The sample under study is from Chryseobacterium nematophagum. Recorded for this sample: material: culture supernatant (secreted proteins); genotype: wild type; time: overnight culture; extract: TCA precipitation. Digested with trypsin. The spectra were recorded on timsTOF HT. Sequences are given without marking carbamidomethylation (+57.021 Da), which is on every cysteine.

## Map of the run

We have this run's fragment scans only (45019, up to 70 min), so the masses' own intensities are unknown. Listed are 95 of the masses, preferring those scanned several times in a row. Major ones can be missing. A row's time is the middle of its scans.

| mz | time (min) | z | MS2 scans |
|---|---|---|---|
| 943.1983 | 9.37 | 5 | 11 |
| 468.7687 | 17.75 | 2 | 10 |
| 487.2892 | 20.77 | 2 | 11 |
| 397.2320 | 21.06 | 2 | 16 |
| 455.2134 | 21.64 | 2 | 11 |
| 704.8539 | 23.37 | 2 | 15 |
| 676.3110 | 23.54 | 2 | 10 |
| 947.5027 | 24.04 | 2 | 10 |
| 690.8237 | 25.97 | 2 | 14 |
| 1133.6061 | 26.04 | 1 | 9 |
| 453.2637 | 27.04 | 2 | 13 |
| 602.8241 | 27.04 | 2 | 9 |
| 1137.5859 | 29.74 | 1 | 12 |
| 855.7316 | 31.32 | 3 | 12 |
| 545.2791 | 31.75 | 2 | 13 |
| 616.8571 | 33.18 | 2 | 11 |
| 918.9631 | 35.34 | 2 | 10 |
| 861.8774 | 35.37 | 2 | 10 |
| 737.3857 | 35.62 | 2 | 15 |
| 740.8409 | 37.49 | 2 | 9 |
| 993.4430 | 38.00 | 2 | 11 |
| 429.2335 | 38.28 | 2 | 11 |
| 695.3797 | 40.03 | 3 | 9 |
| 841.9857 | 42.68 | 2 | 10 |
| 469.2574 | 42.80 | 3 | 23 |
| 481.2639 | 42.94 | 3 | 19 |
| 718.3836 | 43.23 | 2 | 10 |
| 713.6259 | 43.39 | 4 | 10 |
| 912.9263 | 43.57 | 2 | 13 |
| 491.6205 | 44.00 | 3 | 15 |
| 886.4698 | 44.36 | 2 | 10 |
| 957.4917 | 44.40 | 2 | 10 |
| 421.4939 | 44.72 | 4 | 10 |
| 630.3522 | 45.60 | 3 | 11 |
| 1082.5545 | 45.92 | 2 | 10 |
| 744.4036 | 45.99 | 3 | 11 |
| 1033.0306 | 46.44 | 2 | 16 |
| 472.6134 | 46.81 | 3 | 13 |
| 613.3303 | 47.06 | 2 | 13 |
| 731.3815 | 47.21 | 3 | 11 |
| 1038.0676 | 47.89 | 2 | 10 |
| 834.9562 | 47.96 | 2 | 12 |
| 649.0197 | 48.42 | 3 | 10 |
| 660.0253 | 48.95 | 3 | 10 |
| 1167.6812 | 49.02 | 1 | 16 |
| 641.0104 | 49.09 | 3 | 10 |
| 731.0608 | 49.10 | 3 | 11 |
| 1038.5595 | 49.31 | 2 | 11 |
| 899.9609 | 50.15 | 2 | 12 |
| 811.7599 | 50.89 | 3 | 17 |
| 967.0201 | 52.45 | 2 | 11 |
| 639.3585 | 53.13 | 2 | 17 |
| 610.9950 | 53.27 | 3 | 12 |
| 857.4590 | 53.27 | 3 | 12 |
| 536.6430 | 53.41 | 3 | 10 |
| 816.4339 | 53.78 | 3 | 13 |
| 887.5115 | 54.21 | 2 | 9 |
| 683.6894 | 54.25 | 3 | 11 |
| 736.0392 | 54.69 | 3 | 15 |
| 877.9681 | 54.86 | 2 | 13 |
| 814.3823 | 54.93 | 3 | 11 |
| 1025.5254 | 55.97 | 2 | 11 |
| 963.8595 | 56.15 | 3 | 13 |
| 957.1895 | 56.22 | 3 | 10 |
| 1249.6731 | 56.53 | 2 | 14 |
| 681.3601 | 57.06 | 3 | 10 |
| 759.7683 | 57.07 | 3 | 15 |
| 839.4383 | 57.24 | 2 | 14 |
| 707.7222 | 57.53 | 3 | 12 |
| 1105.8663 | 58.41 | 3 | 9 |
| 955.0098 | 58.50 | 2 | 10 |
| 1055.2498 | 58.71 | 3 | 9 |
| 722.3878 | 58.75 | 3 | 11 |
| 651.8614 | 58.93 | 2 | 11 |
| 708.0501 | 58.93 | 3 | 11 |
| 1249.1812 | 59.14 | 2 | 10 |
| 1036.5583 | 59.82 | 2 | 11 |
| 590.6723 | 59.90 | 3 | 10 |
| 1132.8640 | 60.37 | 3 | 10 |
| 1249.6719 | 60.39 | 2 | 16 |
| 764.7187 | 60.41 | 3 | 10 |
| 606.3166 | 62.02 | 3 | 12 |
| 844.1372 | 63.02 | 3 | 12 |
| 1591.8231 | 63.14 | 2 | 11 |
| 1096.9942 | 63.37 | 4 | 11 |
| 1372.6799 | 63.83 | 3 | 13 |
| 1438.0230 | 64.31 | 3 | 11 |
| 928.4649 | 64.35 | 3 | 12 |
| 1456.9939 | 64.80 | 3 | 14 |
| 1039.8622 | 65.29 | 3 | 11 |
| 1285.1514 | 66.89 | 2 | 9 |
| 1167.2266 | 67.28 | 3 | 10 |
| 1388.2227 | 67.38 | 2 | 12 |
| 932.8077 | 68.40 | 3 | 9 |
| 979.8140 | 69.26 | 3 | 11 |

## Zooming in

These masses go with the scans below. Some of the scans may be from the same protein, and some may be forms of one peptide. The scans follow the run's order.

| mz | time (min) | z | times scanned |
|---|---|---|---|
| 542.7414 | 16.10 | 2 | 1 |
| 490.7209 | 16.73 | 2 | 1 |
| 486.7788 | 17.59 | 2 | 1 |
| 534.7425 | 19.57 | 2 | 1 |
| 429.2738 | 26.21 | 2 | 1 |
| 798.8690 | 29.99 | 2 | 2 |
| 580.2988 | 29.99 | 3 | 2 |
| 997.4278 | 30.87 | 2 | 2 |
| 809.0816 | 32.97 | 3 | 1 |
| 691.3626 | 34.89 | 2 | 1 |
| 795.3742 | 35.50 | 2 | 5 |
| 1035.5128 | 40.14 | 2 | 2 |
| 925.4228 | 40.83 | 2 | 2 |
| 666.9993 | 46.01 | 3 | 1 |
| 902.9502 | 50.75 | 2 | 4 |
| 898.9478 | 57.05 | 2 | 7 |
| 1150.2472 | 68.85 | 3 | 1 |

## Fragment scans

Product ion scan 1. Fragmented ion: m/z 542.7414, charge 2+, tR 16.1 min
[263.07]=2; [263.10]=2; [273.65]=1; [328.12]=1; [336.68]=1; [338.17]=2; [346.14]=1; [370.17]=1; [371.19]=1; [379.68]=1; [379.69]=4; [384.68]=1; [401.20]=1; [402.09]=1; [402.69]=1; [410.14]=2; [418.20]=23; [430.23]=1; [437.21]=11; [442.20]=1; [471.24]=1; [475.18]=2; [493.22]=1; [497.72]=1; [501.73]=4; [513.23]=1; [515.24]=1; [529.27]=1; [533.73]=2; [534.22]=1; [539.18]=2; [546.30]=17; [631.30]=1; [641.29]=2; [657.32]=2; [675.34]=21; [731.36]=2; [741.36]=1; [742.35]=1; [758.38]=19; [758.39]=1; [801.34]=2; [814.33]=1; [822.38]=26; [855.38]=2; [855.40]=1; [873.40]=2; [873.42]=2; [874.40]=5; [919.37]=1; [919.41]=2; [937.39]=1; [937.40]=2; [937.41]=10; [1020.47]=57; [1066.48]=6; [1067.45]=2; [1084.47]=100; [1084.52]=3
Likeliest peptide: FDM[Oxidation]EKGEGR - confident
From: DUF255 domain-containing protein (D1632_07470, A0A3M7L9K7)
Peaks accounted for: 263.10 b_2, 273.65 y_5 2+, 338.17 y_6 2+, 346.14 b_3-CH4SO, 402.69 y_7-H2O 2+, 410.14 b_3, 418.20 y_4, 475.18 b_4-CH4SO, 529.27 y_5-NH3, 533.73 precursor-H2O 2+, 534.22 precursor-NH3 2+, 539.18 b_4, 546.30 y_5, 657.32 y_6-H2O, 675.34 y_6, 758.38 y_7-CH4SO, 822.38 y_7, 873.40 y_8-CH4SO, 937.40 y_8, 1084.47 precursor

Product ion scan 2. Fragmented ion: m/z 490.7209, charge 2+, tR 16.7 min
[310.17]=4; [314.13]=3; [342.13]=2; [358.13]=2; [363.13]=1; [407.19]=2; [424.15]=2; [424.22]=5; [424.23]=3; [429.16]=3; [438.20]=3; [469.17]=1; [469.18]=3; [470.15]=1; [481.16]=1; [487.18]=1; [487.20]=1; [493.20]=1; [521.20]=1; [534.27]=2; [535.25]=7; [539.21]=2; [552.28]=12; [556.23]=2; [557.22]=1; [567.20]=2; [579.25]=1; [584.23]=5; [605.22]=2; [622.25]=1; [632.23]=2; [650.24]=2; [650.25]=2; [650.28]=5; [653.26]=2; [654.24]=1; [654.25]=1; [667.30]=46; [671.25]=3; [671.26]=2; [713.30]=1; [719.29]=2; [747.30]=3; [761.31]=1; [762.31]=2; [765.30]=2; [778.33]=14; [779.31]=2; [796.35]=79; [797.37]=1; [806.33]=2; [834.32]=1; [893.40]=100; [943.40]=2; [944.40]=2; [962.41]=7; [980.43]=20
Likeliest peptide: SPEDQNYK - confident
From: DUF255 domain-containing protein (D1632_07470, A0A3M7L9K7)
Peaks accounted for: 310.17 y_2, 314.13 b_3, 342.13 internal PED, 358.13 internal DQN, 407.19 y_3-NH3, 424.22 y_3, 429.16 b_4, 438.20 y_7-H2O 2+, 487.18 internal EDQN, 521.20 internal DQNY, 534.27 y_4-H2O, 535.25 y_4-NH3, 539.21 b_5-H2O, 552.28 y_4, 557.22 b_5, 584.23 internal PEDQN, 650.28 y_5-NH3, 653.26 b_6-H2O, 654.24 b_6-NH3, 667.30 y_5, 671.26 b_6, 747.30 internal PEDQNY, 778.33 y_6-H2O, 779.31 y_6-NH3, 796.35 y_6, 806.33 a_7, 834.32 b_7, 893.40 y_7, 980.43 precursor

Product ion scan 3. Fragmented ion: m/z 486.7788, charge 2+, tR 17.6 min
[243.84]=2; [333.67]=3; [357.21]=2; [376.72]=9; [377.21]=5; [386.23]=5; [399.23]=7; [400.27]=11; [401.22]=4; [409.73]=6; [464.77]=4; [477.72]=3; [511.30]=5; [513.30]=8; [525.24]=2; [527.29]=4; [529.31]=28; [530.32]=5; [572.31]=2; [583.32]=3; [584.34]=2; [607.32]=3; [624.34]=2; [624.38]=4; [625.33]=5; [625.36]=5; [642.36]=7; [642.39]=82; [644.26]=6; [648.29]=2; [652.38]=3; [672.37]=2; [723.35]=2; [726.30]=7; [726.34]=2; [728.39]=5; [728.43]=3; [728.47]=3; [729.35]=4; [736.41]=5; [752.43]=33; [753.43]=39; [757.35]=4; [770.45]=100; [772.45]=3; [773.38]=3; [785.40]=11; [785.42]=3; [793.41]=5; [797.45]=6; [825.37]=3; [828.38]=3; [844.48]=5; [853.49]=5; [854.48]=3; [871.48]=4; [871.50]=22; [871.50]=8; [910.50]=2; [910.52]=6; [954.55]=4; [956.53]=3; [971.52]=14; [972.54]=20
Likeliest peptide: TTQLERPK - confident
From: Alkaline phosphatase family protein (D1632_07150, A0A3M7LBP6)
Peaks accounted for: 376.72 y_6-H2O 2+, 399.23 internal LER, 400.27 y_3, 511.30 y_4-H2O, 527.29 internal QLER, 529.31 y_4, 624.38 y_5-H2O, 625.36 y_5-NH3, 642.39 y_5, 753.43 y_6-NH3, 770.45 y_6, 853.49 y_7-H2O, 854.48 y_7-NH3, 871.50 y_7, 972.54 precursor

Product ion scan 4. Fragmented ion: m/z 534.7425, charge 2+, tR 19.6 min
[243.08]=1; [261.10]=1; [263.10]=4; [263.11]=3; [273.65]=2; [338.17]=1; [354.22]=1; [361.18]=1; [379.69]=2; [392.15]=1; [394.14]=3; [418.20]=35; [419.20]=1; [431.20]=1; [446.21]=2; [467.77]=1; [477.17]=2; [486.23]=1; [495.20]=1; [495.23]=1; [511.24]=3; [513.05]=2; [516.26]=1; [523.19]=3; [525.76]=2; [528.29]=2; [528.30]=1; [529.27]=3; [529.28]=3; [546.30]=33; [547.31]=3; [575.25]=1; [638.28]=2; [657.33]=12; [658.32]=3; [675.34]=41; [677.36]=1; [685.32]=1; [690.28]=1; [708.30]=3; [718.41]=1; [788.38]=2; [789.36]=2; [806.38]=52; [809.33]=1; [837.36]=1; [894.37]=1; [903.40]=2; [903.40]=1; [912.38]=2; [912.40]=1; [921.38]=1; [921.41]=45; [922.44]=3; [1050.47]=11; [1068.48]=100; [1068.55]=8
Against scan 1, this peptide measures about 16.00 Da lighter. Shared peaks include scan 1's b_2, y_4, y_5, y_5 2+, y_6 and y_6 2+. Shifted by that mass: scan 1's b_3 to 394.14, b_4 to 523.19, y_7 to 806.38, y_8 to 921.41.
Likeliest peptide: FDMEKGEGR - confident
From: DUF255 domain-containing protein (D1632_07470, A0A3M7L9K7)
Peaks accounted for: 263.10 b_2, 273.65 y_5 2+, 338.17 y_6 2+, 361.18 y_3, 394.14 b_3, 418.20 y_4, 446.21 internal MEKG, 523.19 b_4, 528.29 y_5-H2O, 529.27 y_5-NH3, 546.30 y_5, 657.33 y_6-H2O, 658.32 y_6-NH3, 675.34 y_6, 708.30 b_6, 788.38 y_7-H2O, 789.36 y_7-NH3, 806.38 y_7, 837.36 b_7, 894.37 b_8, 903.40 y_8-H2O, 921.41 y_8, 1068.48 precursor

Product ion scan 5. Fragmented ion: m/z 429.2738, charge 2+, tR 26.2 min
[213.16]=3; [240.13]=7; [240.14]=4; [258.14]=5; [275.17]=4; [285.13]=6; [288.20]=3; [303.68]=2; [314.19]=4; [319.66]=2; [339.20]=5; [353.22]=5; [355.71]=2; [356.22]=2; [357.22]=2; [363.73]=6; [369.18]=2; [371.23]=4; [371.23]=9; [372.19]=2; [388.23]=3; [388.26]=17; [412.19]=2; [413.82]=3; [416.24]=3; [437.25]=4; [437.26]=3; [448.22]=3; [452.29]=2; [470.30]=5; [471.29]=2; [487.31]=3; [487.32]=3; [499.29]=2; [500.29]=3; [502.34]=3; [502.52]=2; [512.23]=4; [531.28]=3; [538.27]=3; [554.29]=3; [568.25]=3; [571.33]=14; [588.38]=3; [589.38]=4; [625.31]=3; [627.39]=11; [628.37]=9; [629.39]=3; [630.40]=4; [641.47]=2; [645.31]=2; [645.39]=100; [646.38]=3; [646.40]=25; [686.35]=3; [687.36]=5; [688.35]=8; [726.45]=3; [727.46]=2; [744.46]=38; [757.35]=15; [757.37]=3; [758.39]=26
Likeliest peptide: LVGTVIQK - confident
From: DUF4237 domain-containing protein (D1632_11045, A0A3M7LBH5)
Peaks accounted for: 213.16 b_2, 258.14 y_2-NH3, 275.17 y_2, 314.19 y_6-H2O 2+, 353.22 b_4-H2O, 363.73 y_7-H2O 2+, 371.23 b_4, 388.26 y_3, 452.29 b_5-H2O, 470.30 b_5, 487.32 y_4, 588.38 y_5, 627.39 y_6-H2O, 628.37 y_6-NH3, 645.39 y_6, 726.45 y_7-H2O, 744.46 y_7

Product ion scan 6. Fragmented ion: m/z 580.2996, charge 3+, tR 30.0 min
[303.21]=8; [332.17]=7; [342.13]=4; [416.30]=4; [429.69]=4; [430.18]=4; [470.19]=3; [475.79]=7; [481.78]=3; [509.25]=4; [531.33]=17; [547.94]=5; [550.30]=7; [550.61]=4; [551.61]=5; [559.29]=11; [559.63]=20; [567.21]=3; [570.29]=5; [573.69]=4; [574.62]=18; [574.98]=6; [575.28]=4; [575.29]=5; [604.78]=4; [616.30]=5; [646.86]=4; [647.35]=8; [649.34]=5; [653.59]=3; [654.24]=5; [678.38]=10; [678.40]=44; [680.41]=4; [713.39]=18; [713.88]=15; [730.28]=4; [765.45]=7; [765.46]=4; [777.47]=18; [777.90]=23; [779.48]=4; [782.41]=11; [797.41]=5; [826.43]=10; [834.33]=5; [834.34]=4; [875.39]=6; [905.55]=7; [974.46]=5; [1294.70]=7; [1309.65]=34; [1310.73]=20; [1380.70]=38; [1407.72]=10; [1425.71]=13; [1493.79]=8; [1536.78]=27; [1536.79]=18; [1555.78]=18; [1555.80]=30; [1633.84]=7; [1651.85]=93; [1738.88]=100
Relative to scan 2, the neutral mass is about 758.45 Da heavier. Recurring here: that scan's b_7. Shifted by that mass: scan 2's y_4 to 1310.73 (y_10 here), y_7 to 1651.85 (y_13 here).
Likeliest peptide: SPEDQNYKVFLDRK - confident
From: DUF255 domain-containing protein (D1632_07470, A0A3M7L9K7)
Peaks accounted for: 303.21 y_2, 342.13 internal PED, 470.19 internal PEDQ, 531.33 y_4, 574.62 precursor-NH3 3+, 604.78 b_10 2+, 646.86 y_10-H2O 2+, 647.35 y_10-NH3 2+, 654.24 b_6-NH3, 678.40 y_5, 713.39 y_11 2+, 777.47 y_6, 777.90 y_12 2+, 826.43 y_13 2+, 834.33 b_7, 905.55 y_7, 1310.73 y_10, 1536.78 y_12-H2O, 1633.84 y_13-H2O, 1651.85 y_13, 1738.88 precursor

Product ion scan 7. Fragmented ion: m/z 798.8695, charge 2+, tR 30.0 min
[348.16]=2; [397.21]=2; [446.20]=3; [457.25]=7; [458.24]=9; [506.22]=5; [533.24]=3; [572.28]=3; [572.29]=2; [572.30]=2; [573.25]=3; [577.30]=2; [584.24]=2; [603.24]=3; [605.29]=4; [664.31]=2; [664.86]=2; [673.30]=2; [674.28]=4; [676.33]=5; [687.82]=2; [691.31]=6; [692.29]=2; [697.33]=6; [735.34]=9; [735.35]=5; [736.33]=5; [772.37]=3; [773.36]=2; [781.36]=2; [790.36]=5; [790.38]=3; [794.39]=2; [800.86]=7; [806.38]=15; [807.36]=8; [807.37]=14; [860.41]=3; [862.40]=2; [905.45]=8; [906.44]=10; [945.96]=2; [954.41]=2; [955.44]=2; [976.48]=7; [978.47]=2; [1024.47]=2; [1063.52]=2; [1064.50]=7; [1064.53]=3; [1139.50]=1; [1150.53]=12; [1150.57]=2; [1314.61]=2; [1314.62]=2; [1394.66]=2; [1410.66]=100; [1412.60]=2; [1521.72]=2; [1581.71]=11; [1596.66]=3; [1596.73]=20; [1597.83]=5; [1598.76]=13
Likeliest peptide: no peptide assigned

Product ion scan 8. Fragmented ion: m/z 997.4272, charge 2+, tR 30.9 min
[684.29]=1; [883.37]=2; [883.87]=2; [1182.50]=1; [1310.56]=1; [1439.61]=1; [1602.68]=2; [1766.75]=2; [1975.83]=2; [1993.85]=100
Likeliest peptide: LDYYEQHSNFEEYEK - probable
From: DUF255 domain-containing protein (D1632_07470, A0A3M7L9K7)
Peaks accounted for: 684.29 b_5, 883.37 y_13 2+, 883.87 y_13 2+ iso1, 1182.50 y_9, 1310.56 y_10, 1439.61 y_11, 1602.68 y_12, 1993.85 precursor

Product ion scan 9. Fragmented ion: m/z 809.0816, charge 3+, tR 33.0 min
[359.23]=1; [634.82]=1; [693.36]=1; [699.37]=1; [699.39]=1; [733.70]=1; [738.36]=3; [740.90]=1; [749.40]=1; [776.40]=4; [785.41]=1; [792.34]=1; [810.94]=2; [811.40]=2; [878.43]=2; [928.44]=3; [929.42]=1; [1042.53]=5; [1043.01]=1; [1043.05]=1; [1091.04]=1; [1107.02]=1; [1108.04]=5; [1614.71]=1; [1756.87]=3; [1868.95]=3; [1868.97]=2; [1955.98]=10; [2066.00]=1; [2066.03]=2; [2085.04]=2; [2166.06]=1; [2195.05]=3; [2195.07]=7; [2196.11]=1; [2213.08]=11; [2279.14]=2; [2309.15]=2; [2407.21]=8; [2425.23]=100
Likeliest peptide: VIEQSIDDKNNKINDEYFIK - confident
From: DUF255 domain-containing protein (D1632_07470, A0A3M7L9K7)
Peaks accounted for: 699.37 y_5, 738.36 y_18 3+, 749.40 b_13 2+, 785.41 b_7, 878.43 y_14 2+, 928.44 y_7, 1042.53 y_17 2+, 1107.02 y_18 2+, 1868.95 y_15, 1955.98 y_16, 2066.03 y_17-H2O, 2166.06 b_18, 2195.07 y_18-H2O, 2213.08 y_18, 2279.14 b_19, 2309.15 y_19-NH3, 2425.23 precursor

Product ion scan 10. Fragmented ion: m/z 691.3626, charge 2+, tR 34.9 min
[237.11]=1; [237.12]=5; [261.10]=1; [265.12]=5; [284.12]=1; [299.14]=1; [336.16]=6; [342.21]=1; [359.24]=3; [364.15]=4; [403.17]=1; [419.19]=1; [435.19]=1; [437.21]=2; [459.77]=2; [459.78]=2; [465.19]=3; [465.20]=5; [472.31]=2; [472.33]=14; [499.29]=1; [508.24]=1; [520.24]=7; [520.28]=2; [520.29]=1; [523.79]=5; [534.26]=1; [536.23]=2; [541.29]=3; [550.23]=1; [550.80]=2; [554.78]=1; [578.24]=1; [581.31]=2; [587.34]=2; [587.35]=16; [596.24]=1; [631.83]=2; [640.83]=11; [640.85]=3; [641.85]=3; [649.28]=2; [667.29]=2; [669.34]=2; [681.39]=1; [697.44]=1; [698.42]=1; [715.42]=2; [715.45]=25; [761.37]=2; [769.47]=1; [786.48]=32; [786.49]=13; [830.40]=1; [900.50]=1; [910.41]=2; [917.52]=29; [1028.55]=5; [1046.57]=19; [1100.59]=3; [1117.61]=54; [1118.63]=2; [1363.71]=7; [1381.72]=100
Likeliest peptide: TYAEMAKDLAIR - confident
From: DUF255 domain-containing protein (D1632_07470, A0A3M7L9K7)
Peaks accounted for: 237.12 a_2, 265.12 b_2, 336.16 b_3, 342.21 y_3-NH3, 359.24 y_3, 364.15 internal YAE, 437.21 a_4, 465.20 b_4, 472.33 y_4, 523.79 y_9 2+, 550.80 y_10-NH3 2+, 578.24 b_5-H2O, 587.35 y_5, 596.24 b_5, 631.83 y_11-H2O 2+, 640.83 y_11 2+, 697.44 y_6-H2O, 698.42 y_6-NH3, 715.45 y_6, 769.47 y_7-NH3, 786.48 y_7, 900.50 y_8-NH3, 910.41 b_8, 917.52 y_8, 1028.55 y_9-H2O, 1046.57 y_9, 1100.59 y_10-NH3, 1117.61 y_10, 1381.72 precursor

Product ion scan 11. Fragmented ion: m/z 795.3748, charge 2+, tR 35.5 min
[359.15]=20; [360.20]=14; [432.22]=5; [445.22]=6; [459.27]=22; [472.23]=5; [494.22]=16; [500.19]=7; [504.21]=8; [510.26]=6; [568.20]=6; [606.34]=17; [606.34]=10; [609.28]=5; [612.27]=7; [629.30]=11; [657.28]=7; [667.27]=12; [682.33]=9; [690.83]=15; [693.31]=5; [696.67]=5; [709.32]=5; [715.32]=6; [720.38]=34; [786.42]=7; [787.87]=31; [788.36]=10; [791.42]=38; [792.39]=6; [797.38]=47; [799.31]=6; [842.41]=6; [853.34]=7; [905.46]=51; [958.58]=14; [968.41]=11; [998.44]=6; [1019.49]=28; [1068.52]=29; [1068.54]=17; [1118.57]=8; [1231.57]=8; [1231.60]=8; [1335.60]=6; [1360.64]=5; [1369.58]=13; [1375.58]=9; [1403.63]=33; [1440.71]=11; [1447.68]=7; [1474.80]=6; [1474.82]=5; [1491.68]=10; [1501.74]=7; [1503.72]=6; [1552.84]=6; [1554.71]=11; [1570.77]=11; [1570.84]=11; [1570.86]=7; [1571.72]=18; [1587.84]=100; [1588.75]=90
Likeliest peptide: SVGDYYNANFVNAR - confident
From: DUF255 domain-containing protein (D1632_07470, A0A3M7L9K7)
Peaks accounted for: 359.15 b_4, 360.20 y_3, 459.27 y_4, 504.21 b_5-H2O, 606.34 y_5, 667.27 b_6-H2O, 693.31 y_12-H2O 2+, 720.38 y_6, 791.42 y_7, 853.34 b_8-NH3, 905.46 y_8, 1068.52 y_9, 1231.60 y_10, 1403.63 y_12

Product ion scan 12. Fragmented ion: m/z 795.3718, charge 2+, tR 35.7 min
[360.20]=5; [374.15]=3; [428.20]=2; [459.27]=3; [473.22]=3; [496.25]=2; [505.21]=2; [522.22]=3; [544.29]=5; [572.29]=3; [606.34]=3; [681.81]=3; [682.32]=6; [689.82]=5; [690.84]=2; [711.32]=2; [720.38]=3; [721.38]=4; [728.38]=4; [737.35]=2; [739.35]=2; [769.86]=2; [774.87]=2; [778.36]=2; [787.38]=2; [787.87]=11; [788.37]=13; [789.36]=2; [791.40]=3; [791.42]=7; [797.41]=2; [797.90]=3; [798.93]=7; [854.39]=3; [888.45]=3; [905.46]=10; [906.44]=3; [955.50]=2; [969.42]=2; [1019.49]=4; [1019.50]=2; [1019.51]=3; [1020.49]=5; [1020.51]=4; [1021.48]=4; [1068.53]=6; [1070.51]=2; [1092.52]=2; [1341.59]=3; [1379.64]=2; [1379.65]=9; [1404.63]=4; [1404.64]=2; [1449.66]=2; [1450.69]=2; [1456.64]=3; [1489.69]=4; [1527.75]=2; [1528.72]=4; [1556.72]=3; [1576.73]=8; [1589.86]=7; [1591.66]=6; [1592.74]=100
Same precursor as scan 11 and at about the same time. The peaks in common include that scan's y_3, y_4, y_5, y_6, y_7, y_8 and y_9.
Likeliest peptide: SVGDYYNANFVNAR - probable
From: DUF255 domain-containing protein (D1632_07470, A0A3M7L9K7)
Peaks accounted for: 360.20 y_3, 459.27 y_4, 522.22 b_5, 606.34 y_5, 720.38 y_6, 791.42 y_7, 888.45 y_8-NH3, 905.46 y_8, 1068.53 y_9

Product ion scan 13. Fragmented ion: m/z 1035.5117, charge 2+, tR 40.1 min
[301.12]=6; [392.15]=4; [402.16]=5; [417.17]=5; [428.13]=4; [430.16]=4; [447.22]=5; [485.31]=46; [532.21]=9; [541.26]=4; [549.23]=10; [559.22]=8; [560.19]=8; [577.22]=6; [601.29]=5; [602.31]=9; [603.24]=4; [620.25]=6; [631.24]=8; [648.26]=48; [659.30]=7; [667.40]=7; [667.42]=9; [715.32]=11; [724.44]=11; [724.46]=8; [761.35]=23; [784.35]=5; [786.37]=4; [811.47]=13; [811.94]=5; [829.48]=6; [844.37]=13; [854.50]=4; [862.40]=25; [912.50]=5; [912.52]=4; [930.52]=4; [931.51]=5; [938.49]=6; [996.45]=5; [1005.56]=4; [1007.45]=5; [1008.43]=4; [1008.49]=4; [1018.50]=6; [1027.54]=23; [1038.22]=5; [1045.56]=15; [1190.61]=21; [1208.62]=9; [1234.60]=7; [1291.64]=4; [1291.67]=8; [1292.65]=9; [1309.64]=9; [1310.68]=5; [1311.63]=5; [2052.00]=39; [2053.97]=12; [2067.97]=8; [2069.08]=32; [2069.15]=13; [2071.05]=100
Likeliest peptide: NADEFALTYDTSGTVGPAIK - confident
From: DUF4237 domain-containing protein (D1632_11045, A0A3M7LBH5)
Peaks accounted for: 301.12 b_3, 430.16 b_4, 485.31 y_5, 549.23 a_5, 559.22 b_5-H2O, 560.19 b_5-NH3, 577.22 b_5, 631.24 b_6-NH3, 648.26 b_6, 667.42 y_7-H2O, 724.44 y_8-H2O, 761.35 b_7, 811.47 y_9-H2O, 811.94 y_16-H2O 2+, 829.48 y_9, 844.37 b_8-H2O, 862.40 b_8, 912.52 y_10-H2O, 930.52 y_10, 1007.45 b_9-H2O, 1008.43 b_9-NH3, 1027.54 y_11-H2O, 1045.56 y_11, 1190.61 y_12-H2O, 1208.62 y_12, 1291.64 y_13-H2O, 1292.65 y_13-NH3, 1309.64 y_13

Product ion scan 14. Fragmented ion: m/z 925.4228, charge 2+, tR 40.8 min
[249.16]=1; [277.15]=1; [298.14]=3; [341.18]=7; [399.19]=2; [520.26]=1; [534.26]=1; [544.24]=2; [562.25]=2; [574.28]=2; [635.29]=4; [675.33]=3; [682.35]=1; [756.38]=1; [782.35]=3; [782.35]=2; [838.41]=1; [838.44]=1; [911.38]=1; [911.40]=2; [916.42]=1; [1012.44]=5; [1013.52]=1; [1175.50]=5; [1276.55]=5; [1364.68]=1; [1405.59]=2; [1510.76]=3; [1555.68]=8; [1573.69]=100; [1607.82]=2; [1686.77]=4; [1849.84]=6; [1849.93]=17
Likeliest peptide: YLPAETYTEFDNQMK - confident
From: DUF255 domain-containing protein (D1632_07470, A0A3M7L9K7)
Peaks accounted for: 249.16 a_2, 277.15 b_2, 298.14 internal PAE, 399.19 internal PAET, 520.26 y_4, 562.25 internal PAETY, 574.28 b_5, 635.29 y_5, 675.33 b_6, 782.35 y_6, 838.41 b_7, 911.40 y_7, 916.42 precursor-H2O 2+, 1012.44 y_8, 1175.50 y_9, 1276.55 y_10, 1405.59 y_11, 1555.68 b_13-NH3, 1573.69 y_13, 1686.77 y_14, 1849.84 precursor

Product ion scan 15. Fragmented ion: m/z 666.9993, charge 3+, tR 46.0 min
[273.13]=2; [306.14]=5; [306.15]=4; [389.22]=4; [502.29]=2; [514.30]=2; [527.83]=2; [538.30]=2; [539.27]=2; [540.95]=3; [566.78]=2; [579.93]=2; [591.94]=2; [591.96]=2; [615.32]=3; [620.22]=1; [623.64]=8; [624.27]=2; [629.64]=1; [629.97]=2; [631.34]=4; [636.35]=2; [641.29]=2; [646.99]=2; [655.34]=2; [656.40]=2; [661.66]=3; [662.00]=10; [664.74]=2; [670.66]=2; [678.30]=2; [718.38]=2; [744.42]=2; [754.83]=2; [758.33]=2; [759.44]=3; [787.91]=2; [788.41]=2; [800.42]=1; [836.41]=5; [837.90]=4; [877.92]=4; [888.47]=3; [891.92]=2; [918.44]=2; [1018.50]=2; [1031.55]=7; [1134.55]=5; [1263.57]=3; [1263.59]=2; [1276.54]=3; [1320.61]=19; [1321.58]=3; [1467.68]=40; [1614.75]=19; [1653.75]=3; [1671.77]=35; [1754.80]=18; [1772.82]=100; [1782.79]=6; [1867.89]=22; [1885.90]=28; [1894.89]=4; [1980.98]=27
Likeliest peptide: ILTGFFGEDMEKEINQK - confident
From: Alkaline phosphatase family protein (D1632_07150, A0A3M7LBP6)
Peaks accounted for: 306.15 internal TGF, 389.22 y_3, 502.29 y_4, 514.30 b_5-H2O, 631.34 y_5, 759.44 y_6, 888.47 y_7, 1134.55 y_9, 1263.59 y_10, 1320.61 y_11, 1467.68 y_12, 1614.75 y_13, 1671.77 y_14, 1754.80 y_15-H2O, 1772.82 y_15, 1867.89 y_16-H2O, 1885.90 y_16

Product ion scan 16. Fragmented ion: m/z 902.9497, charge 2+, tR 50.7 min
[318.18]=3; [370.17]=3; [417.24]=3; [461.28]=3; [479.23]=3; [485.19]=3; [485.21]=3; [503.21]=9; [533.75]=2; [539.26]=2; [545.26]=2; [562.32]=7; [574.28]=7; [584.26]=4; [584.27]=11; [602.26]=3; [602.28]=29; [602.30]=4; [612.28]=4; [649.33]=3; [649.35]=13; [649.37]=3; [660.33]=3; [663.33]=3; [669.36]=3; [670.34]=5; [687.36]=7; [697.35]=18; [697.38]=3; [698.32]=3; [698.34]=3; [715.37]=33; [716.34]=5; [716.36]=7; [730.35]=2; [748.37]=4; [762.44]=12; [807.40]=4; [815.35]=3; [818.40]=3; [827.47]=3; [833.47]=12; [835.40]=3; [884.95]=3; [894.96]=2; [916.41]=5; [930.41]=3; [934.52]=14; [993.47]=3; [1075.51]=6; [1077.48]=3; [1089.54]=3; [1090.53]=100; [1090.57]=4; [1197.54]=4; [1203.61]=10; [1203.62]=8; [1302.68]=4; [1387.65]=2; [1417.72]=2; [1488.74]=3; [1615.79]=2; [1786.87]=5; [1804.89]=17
Likeliest peptide: SQTADVIPWFNQ[Deamidated]VGGGK - possible; or SQTADVIPWFN[Deamidated]QVGGGK - possible
The doubt is over which residue is modified.
From: DUF4237 domain-containing protein (D1632_11045, A0A3M7LBH5)
Fragments explained for the leading candidate: 318.18 y_4, 370.17 b_4-H2O, 417.24 y_5, 485.19 b_5-H2O, 503.21 b_5, 574.28 a_6, 584.27 b_6-H2O, 602.28 b_6, 660.33 y_7, 687.36 a_7, 697.35 b_7-H2O, 698.34 b_7-NH3, 715.37 b_7, 807.40 y_8, 993.47 y_9, 1090.53 y_10, 1203.62 y_11, 1302.68 y_12, 1417.72 y_13, 1488.74 y_14, 1804.89 precursor

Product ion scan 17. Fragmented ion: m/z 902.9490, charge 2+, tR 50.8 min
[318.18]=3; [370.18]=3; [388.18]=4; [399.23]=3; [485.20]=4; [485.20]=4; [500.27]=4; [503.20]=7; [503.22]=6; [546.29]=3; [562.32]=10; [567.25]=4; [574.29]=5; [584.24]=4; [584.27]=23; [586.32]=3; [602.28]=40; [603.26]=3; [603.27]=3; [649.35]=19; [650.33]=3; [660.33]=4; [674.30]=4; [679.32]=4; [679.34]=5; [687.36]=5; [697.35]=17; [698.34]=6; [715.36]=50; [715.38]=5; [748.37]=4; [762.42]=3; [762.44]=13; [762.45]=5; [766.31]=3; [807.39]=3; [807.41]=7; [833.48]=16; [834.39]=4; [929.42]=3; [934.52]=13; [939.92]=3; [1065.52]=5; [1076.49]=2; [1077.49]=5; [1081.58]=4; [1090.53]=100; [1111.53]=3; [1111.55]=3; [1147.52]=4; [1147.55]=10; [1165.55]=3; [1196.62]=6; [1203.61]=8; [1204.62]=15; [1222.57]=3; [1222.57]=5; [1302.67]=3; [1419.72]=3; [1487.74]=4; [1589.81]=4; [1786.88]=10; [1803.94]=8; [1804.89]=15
Likeliest peptide: SQTADVIPWFNQ[Deamidated]VGGGK - probable; or SQTADVIPWFN[Deamidated]QVGGGK - unlikely
The doubt is over which residue is modified.
From: DUF4237 domain-containing protein (D1632_11045, A0A3M7LBH5)
Fragments explained for the leading candidate: 318.18 y_4, 370.18 b_4-H2O, 388.18 b_4, 485.20 b_5-H2O, 503.20 b_5, 546.29 y_6, 574.29 a_6, 584.27 b_6-H2O, 602.28 b_6, 660.33 y_7, 687.36 a_7, 697.35 b_7-H2O, 698.34 b_7-NH3, 715.36 b_7, 807.41 y_8, 1090.53 y_10, 1203.61 y_11, 1302.67 y_12, 1487.74 b_13, 1589.81 y_15, 1804.89 precursor

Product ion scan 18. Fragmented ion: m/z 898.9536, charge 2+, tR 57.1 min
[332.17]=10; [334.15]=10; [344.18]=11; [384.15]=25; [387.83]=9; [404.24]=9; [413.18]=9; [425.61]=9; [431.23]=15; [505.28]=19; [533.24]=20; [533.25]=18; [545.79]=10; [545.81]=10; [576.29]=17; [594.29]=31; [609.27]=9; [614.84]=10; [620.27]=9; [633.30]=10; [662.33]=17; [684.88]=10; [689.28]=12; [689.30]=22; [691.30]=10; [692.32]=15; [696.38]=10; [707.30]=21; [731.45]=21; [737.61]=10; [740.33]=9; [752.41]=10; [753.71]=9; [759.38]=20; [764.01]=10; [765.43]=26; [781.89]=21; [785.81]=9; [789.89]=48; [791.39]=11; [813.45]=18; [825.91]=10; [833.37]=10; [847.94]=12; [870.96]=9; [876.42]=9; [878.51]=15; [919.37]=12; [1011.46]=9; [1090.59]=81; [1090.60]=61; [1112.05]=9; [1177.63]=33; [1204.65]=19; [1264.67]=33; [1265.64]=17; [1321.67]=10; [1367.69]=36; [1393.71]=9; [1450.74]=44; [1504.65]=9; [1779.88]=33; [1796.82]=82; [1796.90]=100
Likeliest peptide: FAQGESSPDFLINIMK - confident
From: DUF255 domain-containing protein (D1632_07470, A0A3M7L9K7)
Peaks accounted for: 505.28 y_4, 533.24 b_5, 545.79 y_9 2+, 620.27 b_6, 689.28 b_7-H2O, 707.30 b_7, 731.45 y_6, 789.89 y_14 2+, 878.51 y_7, 919.37 b_9, 1090.60 y_9, 1177.63 y_10, 1264.67 y_11, 1393.71 y_12, 1450.74 y_13, 1796.90 precursor

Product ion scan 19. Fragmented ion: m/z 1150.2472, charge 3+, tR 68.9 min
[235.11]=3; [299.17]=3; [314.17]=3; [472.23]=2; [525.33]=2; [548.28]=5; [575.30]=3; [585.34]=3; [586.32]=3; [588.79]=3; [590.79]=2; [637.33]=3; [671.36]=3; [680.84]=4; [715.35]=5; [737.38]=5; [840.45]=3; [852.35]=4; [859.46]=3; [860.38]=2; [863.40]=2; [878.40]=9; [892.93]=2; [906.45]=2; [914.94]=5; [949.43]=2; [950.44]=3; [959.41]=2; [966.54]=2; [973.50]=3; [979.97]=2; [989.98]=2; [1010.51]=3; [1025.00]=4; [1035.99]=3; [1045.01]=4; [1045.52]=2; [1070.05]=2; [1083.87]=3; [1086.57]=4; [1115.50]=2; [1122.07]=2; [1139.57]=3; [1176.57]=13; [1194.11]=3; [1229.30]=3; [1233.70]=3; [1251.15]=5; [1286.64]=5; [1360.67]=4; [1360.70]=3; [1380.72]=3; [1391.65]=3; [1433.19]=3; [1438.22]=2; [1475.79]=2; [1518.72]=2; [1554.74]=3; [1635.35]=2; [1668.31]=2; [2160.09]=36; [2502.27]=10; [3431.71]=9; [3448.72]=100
Likeliest peptide: LAEASIEGEKLGDDAITDFLAINLASTDYAGHK - probable
From: Alkaline phosphatase family protein (D1632_07150, A0A3M7LBP6)
Peaks accounted for: 299.17 internal AIN, 314.17 b_3, 472.23 b_5, 575.30 y_5, 588.79 y_11 2+, 680.84 y_13 2+, 737.38 y_14 2+, 860.38 y_8-H2O, 878.40 y_8, 914.94 b_18 2+, 949.43 y_9, 979.97 b_19-NH3 2+, 1010.51 b_10-H2O, 1045.01 b_20 2+, 1176.57 y_11, 1194.11 b_23 2+, 1360.70 y_13, 1554.74 b_30 2+, 1668.31 y_32 2+, 2160.09 b_21, 3448.72 precursor

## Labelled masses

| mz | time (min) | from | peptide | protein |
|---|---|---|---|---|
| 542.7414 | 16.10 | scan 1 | FDM[Oxidation]EKGEGR | DUF255 domain-containing protein (A0A3M7L9K7) |
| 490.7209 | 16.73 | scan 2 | SPEDQNYK | DUF255 domain-containing protein (A0A3M7L9K7) |
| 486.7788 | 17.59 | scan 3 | TTQLERPK | Alkaline phosphatase family protein (A0A3M7LBP6) |
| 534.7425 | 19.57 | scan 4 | FDMEKGEGR | DUF255 domain-containing protein (A0A3M7L9K7) |
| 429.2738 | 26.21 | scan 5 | LVGTVIQK | DUF4237 domain-containing protein (A0A3M7LBH5) |
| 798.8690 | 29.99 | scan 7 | not assigned | - |
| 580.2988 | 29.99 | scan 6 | SPEDQNYKVFLDRK | DUF255 domain-containing protein (A0A3M7L9K7) |
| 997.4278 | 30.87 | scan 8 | LDYYEQHSNFEEYEK | DUF255 domain-containing protein (A0A3M7L9K7) |
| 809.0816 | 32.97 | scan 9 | VIEQSIDDKNNKINDEYFIK | DUF255 domain-containing protein (A0A3M7L9K7) |
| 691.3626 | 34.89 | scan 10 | TYAEMAKDLAIR | DUF255 domain-containing protein (A0A3M7L9K7) |
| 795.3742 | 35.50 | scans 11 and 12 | SVGDYYNANFVNAR | DUF255 domain-containing protein (A0A3M7L9K7) |
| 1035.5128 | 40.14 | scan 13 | NADEFALTYDTSGTVGPAIK | DUF4237 domain-containing protein (A0A3M7LBH5) |
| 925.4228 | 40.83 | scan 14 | YLPAETYTEFDNQMK | DUF255 domain-containing protein (A0A3M7L9K7) |
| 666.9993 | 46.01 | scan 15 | ILTGFFGEDMEKEINQK | Alkaline phosphatase family protein (A0A3M7LBP6) |
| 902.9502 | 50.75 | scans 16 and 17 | SQTADVIPWFNQ[Deamidated]VGGGK (site uncertain) | DUF4237 domain-containing protein (A0A3M7LBH5) |
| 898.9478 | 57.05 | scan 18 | FAQGESSPDFLINIMK | DUF255 domain-containing protein (A0A3M7L9K7) |
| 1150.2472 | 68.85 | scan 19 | LAEASIEGEKLGDDAITDFLAINLASTDYAGHK | Alkaline phosphatase family protein (A0A3M7LBP6) |

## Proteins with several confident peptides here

- Scans 1, 2, 4, 6, 8, 9, 10, 11, 12, 14 and 18: 9 peptides of DUF255 domain-containing protein (D1632_07470, A0A3M7L9K7). These scans cover residues 67-89, 146-161, 202-215, 221-235, 239-258, 278-292 and 364-375 of its 391 residues.
- Scans 3, 15 and 19: 3 peptides of Alkaline phosphatase family protein (D1632_07150, A0A3M7LBP6). These scans cover residues 25-32, 280-312 and 369-385 of its 548 residues.
- Scans 5, 13, 16 and 17: 3 peptides of DUF4237 domain-containing protein (D1632_11045, A0A3M7LBH5). These scans cover residues 42-61, 173-189 and 231-238 of its 238 residues.